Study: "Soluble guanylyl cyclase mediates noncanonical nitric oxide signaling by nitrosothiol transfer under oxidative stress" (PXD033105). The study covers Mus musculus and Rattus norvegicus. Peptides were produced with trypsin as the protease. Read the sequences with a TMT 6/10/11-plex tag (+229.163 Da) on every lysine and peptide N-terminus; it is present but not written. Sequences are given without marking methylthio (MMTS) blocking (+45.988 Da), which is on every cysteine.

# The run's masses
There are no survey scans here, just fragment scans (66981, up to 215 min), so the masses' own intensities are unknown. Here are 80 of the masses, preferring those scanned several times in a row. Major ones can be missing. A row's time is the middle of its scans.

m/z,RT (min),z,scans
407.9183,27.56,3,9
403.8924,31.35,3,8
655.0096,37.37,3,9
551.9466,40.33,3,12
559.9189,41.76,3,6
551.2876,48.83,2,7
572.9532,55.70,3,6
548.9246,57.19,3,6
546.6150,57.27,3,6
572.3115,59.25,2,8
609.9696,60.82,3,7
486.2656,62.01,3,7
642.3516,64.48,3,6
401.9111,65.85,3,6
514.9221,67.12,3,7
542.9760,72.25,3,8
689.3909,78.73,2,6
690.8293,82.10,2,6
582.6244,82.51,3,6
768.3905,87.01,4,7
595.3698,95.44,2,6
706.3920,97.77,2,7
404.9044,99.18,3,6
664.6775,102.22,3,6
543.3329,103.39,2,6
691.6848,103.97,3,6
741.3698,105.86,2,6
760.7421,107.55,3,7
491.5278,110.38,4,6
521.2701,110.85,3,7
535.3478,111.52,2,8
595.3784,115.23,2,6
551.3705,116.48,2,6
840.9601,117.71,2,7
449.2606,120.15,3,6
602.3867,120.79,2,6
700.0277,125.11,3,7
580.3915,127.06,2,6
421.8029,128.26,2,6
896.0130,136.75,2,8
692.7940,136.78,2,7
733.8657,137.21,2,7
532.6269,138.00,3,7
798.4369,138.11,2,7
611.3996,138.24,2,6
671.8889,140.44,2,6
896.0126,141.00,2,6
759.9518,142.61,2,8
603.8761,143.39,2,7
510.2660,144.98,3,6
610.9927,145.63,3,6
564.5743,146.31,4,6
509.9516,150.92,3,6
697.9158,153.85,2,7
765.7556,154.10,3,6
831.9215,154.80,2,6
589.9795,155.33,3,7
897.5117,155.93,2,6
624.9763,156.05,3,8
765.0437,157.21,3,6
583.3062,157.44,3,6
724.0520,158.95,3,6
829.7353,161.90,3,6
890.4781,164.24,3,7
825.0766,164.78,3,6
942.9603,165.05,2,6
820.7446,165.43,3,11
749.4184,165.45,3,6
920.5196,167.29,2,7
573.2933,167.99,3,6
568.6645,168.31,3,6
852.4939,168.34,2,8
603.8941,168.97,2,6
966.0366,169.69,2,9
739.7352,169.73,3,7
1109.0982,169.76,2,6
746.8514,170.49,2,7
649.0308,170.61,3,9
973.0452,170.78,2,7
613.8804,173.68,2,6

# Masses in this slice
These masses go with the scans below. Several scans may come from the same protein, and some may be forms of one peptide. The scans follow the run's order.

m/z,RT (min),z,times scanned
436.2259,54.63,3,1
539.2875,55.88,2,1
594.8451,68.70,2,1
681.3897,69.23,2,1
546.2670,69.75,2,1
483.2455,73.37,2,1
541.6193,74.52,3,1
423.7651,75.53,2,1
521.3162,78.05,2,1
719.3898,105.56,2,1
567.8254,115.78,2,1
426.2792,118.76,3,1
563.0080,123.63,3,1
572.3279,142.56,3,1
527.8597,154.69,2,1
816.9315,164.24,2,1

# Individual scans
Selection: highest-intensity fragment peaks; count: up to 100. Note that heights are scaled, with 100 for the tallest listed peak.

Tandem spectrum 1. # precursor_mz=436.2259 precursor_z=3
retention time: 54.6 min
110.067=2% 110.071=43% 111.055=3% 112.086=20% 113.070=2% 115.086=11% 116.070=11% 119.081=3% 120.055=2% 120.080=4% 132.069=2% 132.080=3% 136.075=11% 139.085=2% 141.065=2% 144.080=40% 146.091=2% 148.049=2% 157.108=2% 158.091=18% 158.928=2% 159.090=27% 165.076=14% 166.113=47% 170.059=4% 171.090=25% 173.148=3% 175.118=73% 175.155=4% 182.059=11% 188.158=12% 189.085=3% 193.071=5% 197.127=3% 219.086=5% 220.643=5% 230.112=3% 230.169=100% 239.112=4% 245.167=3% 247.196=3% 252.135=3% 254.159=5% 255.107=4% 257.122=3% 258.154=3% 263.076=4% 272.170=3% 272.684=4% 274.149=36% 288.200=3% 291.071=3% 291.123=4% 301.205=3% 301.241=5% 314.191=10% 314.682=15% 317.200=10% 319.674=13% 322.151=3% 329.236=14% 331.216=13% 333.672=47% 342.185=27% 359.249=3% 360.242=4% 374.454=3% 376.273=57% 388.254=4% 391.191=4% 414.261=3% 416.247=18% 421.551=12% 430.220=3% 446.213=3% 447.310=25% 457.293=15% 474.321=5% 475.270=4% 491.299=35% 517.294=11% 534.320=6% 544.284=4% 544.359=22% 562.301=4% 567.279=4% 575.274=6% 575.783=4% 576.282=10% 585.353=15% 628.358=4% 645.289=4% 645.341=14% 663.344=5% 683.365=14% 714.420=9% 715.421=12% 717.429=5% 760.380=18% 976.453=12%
Fragment annotation: 230.169: tag ion; 175.118: y1; 166.113: y2^2+; 274.149: y4^2+; 159.090: W immonium; 112.086: R-NH3 immonium; 158.091: y1-NH3; 416.247: b1; 760.380: b4; 331.216: y2; 976.453: b6; 517.294: b2; 314.191: y2-NH3; 645.289: y5-NH3; 388.254: a1; 430.220: p-H2O^3+; 446.213: y7^2+; 157.108: y1-H2O
Proposed peptide: WTQDTDRR
Confidence: probable, 95%
Lower-ranked matches: none found
Protein: Beta-glucuronidase (Gusb, P06760, Rattus norvegicus)

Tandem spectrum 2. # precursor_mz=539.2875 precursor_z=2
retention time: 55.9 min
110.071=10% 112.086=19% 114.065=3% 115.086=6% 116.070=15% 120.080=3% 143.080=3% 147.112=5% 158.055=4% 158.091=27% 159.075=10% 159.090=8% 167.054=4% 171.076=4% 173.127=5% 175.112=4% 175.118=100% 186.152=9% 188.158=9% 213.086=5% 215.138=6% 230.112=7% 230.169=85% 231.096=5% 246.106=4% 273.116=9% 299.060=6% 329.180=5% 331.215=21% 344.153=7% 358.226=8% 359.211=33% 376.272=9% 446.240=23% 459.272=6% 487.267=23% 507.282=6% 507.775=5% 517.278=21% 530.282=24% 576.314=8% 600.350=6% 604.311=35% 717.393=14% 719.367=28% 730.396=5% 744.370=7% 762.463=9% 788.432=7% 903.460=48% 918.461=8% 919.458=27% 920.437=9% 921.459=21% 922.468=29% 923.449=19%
Fragment annotation: 175.118: y1; 230.169: tag ion; 903.460: b7; 604.311: b4; 359.211: b1; 719.367: y7; 158.091: y1-NH3; 530.282: p-H2O^2+; 446.240: b2; 517.278: b3; 331.215: a1; 112.086: R-NH3 immonium; 717.393: b5; 159.075: int(SA); 273.116: y2-NH3; 576.314: a4; 344.153: y3-NH3; 788.432: b6; 246.106: int(SAS)
Proposed peptide: ESASLADR
Confidence: secure, 99%
Lower-ranked matches: none found
Protein: Ecotropic viral integration site 5 (Evi5, A0A8I5ZM01, Rattus norvegicus)

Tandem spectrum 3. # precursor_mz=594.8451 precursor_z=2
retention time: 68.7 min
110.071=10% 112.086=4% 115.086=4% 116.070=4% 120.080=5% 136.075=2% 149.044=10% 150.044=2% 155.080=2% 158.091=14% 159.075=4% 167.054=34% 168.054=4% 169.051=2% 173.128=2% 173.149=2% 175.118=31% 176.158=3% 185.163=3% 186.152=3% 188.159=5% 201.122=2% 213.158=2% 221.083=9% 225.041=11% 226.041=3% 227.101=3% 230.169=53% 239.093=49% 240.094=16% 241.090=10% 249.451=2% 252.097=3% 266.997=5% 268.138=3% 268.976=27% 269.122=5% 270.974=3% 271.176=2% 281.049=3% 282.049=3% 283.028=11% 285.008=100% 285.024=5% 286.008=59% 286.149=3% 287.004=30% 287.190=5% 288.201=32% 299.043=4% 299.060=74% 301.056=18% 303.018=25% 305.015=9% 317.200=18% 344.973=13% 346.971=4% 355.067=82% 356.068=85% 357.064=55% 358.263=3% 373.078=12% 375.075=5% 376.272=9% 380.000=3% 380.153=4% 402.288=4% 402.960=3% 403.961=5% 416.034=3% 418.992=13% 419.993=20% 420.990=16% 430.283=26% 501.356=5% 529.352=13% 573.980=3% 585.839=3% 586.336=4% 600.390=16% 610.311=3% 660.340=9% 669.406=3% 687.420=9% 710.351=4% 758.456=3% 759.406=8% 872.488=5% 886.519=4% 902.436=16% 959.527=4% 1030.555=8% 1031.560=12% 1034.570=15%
Fragment annotation: 230.169: tag ion; 175.118: y1; 430.283: b2; 317.200: b1; 600.390: b4; 158.091: y1-NH3; 529.352: b3; 660.340: y6; 687.420: b5; 759.406: y7; 872.488: y8; 501.356: a3; 886.519: b7; 586.336: p-NH3^2+; 402.288: a2; 112.086: R-NH3 immonium; 286.149: y2-NH3; 669.406: b5-H2O; 758.456: b6; 585.839: p-H2O^2+
Proposed peptide: SLVASAQQR
Confidence: probable, 90%
Lower-ranked matches: none found
Protein: E3 ubiquitin-protein ligase RNF166 (Rnf166, Q6J1I7, Rattus norvegicus)

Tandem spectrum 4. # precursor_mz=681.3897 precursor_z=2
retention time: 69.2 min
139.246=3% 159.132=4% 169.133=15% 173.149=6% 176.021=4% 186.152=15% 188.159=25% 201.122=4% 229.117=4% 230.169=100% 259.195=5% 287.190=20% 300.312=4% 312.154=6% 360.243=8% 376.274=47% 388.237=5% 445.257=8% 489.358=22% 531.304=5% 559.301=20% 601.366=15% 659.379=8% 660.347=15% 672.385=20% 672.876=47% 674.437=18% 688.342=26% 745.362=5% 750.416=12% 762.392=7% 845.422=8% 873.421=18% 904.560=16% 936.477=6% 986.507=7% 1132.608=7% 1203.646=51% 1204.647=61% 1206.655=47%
Fragment annotation: 230.169: tag ion; 672.876: p-NH3^2+; 376.274: y1; 688.342: b5; 489.358: y2; 559.301: b4; 287.190: b1; 672.385: p-H2O^2+; 674.437: y4; 873.421: b7; 660.347: a5; 360.243: a2; 845.422: a7; 445.257: b3; 986.507: b8; 259.195: a1; 745.362: b6; 388.237: b2; 531.304: a4
Proposed peptide: GTGNEGQLK
Confidence: secure, 99%
Lower-ranked matches: none found
Protein: Beta-glucuronidase (Gusb, P06760, Rattus norvegicus)

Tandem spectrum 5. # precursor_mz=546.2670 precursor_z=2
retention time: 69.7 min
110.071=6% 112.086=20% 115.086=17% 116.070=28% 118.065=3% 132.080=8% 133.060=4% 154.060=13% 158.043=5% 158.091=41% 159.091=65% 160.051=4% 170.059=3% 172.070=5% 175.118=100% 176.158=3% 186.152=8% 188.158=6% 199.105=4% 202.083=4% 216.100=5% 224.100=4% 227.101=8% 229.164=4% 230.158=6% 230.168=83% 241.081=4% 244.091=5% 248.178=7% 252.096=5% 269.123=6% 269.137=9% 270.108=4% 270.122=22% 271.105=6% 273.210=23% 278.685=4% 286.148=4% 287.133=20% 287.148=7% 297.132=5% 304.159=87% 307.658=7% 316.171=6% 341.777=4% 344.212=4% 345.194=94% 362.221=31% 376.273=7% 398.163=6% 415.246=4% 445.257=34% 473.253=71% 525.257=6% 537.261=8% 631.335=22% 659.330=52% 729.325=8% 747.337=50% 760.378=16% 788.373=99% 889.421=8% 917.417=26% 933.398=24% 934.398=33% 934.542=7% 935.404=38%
Fragment annotation: no assignments
Proposed peptide: unassigned

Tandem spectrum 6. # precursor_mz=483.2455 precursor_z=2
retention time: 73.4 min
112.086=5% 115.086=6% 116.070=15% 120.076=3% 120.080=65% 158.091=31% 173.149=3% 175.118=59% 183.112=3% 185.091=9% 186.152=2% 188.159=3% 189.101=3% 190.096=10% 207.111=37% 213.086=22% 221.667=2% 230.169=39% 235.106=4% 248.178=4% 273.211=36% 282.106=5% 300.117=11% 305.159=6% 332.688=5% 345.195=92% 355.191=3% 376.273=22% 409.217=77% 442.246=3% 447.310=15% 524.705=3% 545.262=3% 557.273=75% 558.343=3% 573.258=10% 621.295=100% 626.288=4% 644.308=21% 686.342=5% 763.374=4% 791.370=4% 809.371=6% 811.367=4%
Fragment annotation: no assignments
Proposed peptide: not identified

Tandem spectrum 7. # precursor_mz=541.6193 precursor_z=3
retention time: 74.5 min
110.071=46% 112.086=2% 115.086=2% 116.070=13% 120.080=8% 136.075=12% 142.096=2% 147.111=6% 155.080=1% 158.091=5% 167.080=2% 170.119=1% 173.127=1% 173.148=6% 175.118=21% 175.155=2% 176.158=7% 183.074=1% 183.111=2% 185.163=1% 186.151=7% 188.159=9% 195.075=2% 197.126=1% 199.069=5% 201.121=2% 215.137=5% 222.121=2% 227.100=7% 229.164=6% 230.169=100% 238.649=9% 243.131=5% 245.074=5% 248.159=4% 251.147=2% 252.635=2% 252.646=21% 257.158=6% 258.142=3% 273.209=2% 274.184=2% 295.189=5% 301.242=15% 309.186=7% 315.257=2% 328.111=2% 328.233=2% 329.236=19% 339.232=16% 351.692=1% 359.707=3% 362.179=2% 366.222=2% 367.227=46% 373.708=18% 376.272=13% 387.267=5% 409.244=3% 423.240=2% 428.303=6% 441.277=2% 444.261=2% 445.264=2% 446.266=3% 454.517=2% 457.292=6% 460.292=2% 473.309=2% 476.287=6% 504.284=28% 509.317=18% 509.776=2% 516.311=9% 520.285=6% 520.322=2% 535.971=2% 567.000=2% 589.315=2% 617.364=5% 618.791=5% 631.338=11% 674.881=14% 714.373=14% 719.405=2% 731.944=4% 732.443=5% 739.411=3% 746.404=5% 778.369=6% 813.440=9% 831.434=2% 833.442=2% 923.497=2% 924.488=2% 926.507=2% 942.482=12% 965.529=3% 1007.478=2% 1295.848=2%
Fragment annotation: 230.169: tag ion; 110.071: H immonium; 367.227: b1; 504.284: b2; 252.646: b2^2+; 175.118: y1; 373.708: b4^2+; 339.232: a1; 714.373: y6-CH4SO; 942.482: y8-CH4SO; 631.338: y5; 813.440: y7-CH4SO; 516.311: y4; 309.186: b3^2+; 520.285: p-CH4SO^3+; 778.369: y6; 257.158: y2-NH3; 476.287: a2; 618.791: b8^2+; 158.091: y1-NH3; 387.267: y3; 746.404: b4; 617.364: b3; 423.240: b5^2+; 112.086: R-NH3 immonium; 274.184: y2
Proposed peptide: HHLEVM(ox)DELVR
Confidence: secure, 99%
Lower-ranked matches: none found
Protein: Beta-glucuronidase (Gusb, P06760, Rattus norvegicus)

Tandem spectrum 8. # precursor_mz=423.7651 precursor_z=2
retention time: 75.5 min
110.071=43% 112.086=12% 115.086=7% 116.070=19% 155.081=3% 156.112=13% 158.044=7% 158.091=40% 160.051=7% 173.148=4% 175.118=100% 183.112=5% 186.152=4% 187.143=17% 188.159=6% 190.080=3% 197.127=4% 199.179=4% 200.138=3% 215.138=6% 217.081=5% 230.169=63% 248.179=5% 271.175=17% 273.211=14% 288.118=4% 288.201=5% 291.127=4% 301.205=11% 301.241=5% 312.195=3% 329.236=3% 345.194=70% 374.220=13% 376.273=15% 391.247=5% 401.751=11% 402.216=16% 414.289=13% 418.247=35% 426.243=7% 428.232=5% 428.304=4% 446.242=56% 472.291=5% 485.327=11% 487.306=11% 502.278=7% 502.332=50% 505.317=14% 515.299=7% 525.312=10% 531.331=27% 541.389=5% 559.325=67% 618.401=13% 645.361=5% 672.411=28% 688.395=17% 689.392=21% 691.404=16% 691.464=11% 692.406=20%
Fragment annotation: no assignments
Proposed peptide: not identified

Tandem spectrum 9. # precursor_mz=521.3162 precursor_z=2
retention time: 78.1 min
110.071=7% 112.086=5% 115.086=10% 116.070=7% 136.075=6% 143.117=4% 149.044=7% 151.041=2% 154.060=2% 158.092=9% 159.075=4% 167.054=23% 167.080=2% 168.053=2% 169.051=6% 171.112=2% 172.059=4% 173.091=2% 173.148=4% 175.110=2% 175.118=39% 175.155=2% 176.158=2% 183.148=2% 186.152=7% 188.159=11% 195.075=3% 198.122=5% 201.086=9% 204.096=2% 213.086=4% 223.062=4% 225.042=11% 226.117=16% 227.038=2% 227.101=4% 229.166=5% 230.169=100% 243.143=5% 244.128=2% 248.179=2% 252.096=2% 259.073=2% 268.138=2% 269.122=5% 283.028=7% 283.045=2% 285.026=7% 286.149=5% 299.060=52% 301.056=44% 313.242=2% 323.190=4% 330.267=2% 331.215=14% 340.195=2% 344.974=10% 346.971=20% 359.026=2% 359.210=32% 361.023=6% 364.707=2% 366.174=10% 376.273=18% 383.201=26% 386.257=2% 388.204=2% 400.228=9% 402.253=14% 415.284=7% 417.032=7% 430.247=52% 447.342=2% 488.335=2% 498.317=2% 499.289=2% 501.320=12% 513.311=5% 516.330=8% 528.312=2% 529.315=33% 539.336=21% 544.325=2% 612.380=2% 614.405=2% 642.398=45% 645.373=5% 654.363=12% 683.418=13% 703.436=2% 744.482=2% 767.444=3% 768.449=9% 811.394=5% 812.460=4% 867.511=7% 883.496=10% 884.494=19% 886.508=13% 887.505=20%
Fragment annotation: 230.169: tag ion; 430.247: b2; 642.398: b4; 175.118: y1; 529.315: b3; 359.210: b1; 383.201: y3-NH3; 331.215: a1; 402.253: a2; 683.418: y6; 501.320: a3; 400.228: y3; 158.092: y1-NH3; 867.511: b6; 286.149: y2-NH3; 513.311: y4; 112.086: R-NH3 immonium; 614.405: a4; 612.380: y5
Proposed peptide: EAVLPQR
Confidence: probable, 95%
Lower-ranked matches: none found
Protein: Beta-glucuronidase (Gusb, P06760, Rattus norvegicus)

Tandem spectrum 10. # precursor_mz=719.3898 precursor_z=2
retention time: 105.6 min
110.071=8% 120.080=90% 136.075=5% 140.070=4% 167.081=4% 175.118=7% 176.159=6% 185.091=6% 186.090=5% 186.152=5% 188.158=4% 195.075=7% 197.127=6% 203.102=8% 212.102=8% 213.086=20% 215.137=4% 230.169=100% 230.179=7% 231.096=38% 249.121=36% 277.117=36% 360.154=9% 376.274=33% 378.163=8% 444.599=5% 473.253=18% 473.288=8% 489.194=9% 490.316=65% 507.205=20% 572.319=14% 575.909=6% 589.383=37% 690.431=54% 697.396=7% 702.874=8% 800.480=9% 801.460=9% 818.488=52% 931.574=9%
Fragment annotation: no assignments
Proposed peptide: no peptide assigned

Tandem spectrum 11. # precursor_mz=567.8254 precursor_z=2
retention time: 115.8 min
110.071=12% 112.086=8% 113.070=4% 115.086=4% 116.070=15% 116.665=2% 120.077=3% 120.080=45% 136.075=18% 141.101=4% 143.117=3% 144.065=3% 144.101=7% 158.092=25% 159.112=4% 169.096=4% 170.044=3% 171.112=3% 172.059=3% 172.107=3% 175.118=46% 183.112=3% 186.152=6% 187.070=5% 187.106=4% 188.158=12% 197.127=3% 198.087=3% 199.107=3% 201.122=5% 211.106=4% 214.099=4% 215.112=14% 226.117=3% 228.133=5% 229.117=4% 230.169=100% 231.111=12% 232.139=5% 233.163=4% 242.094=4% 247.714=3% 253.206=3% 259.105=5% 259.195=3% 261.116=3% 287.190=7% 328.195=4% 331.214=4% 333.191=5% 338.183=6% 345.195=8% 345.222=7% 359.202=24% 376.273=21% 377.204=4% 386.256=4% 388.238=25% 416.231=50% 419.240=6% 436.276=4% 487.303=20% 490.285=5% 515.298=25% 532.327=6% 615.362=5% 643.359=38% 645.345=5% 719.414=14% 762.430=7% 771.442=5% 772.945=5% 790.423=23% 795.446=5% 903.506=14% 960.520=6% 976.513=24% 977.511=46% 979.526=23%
Fragment annotation: 230.169: tag ion; 416.231: b2; 175.118: y1; 120.080: F immonium; 643.359: b4; 515.298: b3; 388.238: a2; 158.092: y1-NH3; 790.423: b5; 487.303: a3; 903.506: b6; 719.414: y6; 215.112: y2-NH3; 112.086: R-NH3 immonium; 762.430: a5; 345.222: y3; 287.190: b1; 960.520: b7; 232.139: y2; 228.133: int(VQ); 201.122: int(EV-CO); 615.362: a4; 211.106: int(EV-H2O); 328.195: y3-NH3; 229.117: int(EV); 259.195: a1; 171.112: int(LG); 143.117: int(LG-CO)
Proposed peptide: GEVQFLGR
Confidence: secure, 99%
Lower-ranked matches: none found
Protein: Beta-1,4-galactosyltransferase 5 (B4galt5, Q9JMK0, Mus musculus) (or a close relative)

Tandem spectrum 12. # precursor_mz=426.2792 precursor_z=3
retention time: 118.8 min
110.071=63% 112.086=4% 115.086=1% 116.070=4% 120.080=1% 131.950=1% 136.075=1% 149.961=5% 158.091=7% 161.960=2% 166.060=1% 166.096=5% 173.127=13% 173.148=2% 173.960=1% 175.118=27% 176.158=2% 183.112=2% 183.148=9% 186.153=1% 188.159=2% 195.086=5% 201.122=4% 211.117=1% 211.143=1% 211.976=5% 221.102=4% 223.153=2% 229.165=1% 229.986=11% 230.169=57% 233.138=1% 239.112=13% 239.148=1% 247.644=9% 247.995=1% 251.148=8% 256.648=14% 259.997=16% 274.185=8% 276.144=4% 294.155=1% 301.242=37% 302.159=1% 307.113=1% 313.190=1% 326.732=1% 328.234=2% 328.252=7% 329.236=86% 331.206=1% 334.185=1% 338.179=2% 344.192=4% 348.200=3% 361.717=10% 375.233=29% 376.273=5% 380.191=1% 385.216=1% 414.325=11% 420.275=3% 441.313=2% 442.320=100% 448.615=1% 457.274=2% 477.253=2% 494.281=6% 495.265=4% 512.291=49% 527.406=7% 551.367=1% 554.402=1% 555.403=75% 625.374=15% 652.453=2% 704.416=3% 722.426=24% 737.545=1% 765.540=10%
Fragment annotation: 442.320: b2; 329.236: b1; 555.403: b3; 110.071: H immonium; 230.169: tag ion; 512.291: y4; 301.242: a1; 375.233: y3; 175.118: y1; 722.426: y6; 625.374: y5; 256.648: y4^2+; 173.127: int(TV-CO); 239.112: int(HT); 414.325: a2; 361.717: y6^2+; 765.540: b5; 183.148: int(IP-CO); 247.644: y4-H2O^2+; 274.185: y2; 251.148: int(LH); 158.091: y1-NH3; 527.406: a3; 494.281: y4-H2O; 221.102: int(HT-H2O); 495.265: y4-NH3; 112.086: R-NH3 immonium; 201.122: int(TV); 704.416: y6-H2O; 348.200: int(PLH); 420.275: p-H2O^3+; 652.453: b4; 338.179: int(HTV); 183.112: int(TV-H2O); 223.153: int(LH-CO); 211.143: int(IP); 737.545: a5; 211.117: int(HT-CO); 313.190: y5^2+
Proposed peptide: VLIPLHTVR
Confidence: secure, 99%
Lower-ranked matches: none found
Protein: Serine/threonine-protein phosphatase 2A 56 kDa regulatory subunit epsilon isoform (Ppp2r5e, Q61151, Mus musculus)

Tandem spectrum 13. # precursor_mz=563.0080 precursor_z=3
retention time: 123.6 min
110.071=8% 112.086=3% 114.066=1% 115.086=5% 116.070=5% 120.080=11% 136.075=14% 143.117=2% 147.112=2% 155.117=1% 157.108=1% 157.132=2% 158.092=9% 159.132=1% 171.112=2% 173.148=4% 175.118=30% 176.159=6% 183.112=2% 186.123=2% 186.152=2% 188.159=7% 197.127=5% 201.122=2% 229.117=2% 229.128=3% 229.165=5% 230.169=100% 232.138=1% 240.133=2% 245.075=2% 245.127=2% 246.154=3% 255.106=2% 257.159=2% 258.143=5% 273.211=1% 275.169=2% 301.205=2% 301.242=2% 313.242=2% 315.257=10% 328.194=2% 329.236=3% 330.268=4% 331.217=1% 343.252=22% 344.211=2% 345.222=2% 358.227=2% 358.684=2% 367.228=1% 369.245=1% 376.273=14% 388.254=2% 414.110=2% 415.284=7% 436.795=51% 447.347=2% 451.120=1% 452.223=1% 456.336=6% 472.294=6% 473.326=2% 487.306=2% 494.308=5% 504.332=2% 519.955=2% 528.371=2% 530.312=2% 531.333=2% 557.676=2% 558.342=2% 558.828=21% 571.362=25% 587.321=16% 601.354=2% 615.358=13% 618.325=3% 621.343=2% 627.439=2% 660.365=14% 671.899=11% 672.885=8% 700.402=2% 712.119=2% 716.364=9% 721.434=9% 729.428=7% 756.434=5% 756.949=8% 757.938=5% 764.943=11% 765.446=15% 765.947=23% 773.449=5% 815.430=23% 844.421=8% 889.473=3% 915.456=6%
Fragment annotation: 230.169: tag ion; 436.795: y6^2+; 175.118: y1; 571.362: b3; 815.430: b5; 343.252: b1; 558.828: y8^2+; 615.358: b7^2+; 671.899: b8^2+; 315.257: a1; 721.434: b9^2+; 158.092: y1-NH3; 756.949: b10^2+; 672.885: y10^2+; 456.336: b2; 494.308: y7^2+; 229.128: y2-NH3; 246.154: y2; 112.086: R-NH3 immonium; 345.222: y3; 700.402: b4; 328.194: y3-NH3; 627.439: int(GKIV); 530.312: int(DGK); 528.371: int(GKI); 157.108: y1-H2O
Proposed peptide: LLDEDGKIVAR
Confidence: secure, 99%
Lower-ranked matches: none found
Protein: Beta-glucuronidase (Gusb, P06760, Rattus norvegicus)

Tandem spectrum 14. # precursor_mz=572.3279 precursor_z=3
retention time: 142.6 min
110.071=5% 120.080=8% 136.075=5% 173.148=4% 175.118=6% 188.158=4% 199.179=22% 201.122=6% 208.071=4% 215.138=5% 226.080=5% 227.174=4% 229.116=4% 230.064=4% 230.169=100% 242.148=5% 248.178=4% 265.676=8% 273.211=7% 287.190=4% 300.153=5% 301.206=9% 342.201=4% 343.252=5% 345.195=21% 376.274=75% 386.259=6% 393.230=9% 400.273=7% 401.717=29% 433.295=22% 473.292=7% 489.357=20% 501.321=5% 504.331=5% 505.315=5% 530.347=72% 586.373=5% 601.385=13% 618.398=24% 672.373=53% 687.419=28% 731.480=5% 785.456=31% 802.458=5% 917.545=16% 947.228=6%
Fragment annotation: 230.169: tag ion; 376.274: y1; 530.347: y3; 672.373: b4; 785.456: b5; 433.295: y2; 345.195: b1; 601.385: y4; 265.676: y3^2+; 201.122: int(LD-CO); 802.458: y6; 242.148: int(LQ); 229.116: int(LD)
Proposed peptide: DLDVLQNSAPGK
Confidence: secure, 99%
Lower-ranked matches: none found
Protein: Centromere protein Q (Cenpq, Q66H02, Rattus norvegicus)

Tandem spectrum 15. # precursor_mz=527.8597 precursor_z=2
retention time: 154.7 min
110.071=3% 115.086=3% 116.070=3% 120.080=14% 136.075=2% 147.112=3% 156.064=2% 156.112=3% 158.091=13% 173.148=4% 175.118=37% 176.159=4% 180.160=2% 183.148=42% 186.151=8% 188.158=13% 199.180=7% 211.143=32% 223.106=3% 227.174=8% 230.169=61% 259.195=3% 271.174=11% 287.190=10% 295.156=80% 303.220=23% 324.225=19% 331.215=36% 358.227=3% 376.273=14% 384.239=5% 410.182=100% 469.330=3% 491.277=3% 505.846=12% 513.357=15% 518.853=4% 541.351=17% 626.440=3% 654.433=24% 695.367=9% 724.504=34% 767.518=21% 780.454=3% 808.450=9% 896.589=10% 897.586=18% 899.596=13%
Fragment annotation: 230.169: tag ion; 175.118: y1; 654.433: y5; 767.518: y6; 541.351: y4; 513.357: b3; 158.091: y1-NH3; 287.190: b1; 259.195: a1
Proposed peptide: GLLRLPR as its M+1 isotope
Confidence: outside chance, 35%
Lower-ranked matches: GLLRIPR as its M+1 isotope [outside chance, 35%]; TPILLLR [outside chance, 15%]
Protein: Beta-1,4-galactosyltransferase 5 (B4galt5, Q9JMK0, Mus musculus), if the peptide is right

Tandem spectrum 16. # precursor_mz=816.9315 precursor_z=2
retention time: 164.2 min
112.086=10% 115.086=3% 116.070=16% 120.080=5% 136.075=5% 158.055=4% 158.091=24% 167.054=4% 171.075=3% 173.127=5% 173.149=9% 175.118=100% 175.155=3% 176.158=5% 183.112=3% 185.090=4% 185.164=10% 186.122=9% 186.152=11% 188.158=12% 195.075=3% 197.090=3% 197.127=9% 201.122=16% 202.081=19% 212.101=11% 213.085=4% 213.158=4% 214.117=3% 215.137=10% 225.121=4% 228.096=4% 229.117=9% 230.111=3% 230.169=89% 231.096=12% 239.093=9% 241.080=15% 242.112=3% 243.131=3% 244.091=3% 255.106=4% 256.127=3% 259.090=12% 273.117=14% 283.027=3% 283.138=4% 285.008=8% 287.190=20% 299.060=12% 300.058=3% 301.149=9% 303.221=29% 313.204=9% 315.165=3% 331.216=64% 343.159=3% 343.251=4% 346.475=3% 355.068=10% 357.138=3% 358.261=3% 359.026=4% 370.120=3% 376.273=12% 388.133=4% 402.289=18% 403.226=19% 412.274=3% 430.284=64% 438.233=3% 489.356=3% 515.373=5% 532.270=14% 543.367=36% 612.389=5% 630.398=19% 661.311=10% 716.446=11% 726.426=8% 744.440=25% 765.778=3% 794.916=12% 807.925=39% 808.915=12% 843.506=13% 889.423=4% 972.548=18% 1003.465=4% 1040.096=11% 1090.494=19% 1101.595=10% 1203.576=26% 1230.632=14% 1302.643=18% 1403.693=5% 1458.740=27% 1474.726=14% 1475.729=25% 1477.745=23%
Fragment annotation: 175.118: y1; 230.169: tag ion; 430.284: b2; 807.925: p-H2O^2+; 1458.740: b12; 1203.576: y11; 158.091: y1-NH3; 630.398: b4; 403.226: y3; 402.289: a2; 972.548: b8; 1230.632: b10; 532.270: y4; 1101.595: b9; 661.311: y5; 112.086: R-NH3 immonium; 612.389: b4-H2O; 1003.465: y9; 343.159: int(PSAS); 412.274: b2-H2O; 256.127: int(PSA)
Proposed peptide: SLSLPSASEEDLR
Confidence: outside chance, 30%
Lower-ranked matches: SLSPLSASEELDR [outside chance, 25%]; SLSPLSASEEDLR [outside chance, 15%]
The order of two neighbouring residues is in doubt.

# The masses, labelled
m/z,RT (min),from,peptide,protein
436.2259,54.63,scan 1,WTQDTDRR,Gusb
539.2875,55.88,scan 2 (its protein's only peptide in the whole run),ESASLADR,Evi5 (rests on one peptide)
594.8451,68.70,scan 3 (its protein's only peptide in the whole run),SLVASAQQR,Rnf166 (rests on one peptide)
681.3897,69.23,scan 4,GTGNEGQLK,Gusb
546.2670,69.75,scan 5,unknown,-
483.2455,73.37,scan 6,unknown,-
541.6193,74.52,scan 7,HHLEVM(ox)DELVR,Gusb
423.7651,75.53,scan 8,unknown,-
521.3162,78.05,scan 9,EAVLPQR,Gusb
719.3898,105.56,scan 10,unknown,-
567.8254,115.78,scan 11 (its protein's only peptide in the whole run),GEVQFLGR,B4galt5 (or a close relative) (rests on one peptide)
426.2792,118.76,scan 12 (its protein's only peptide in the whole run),VLIPLHTVR,Ppp2r5e (rests on one peptide)
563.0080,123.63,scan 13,LLDEDGKIVAR,Gusb
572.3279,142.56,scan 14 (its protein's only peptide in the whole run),DLDVLQNSAPGK,Cenpq (rests on one peptide)
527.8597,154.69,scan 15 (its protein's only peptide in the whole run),GLLRLPR as its M+1 isotope (only a guess),"B4galt5, if the peptide is right (rests on one peptide)"
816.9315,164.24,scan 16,SLSLPSASEEDLR (only a guess),-

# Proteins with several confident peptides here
- Scans 1, 4, 7, 9 and 13: 5 peptides of Beta-glucuronidase (Gusb, P06760, Rattus norvegicus). These scans cover residues 104-118, 261-280 and 421-431 of its 648 residues.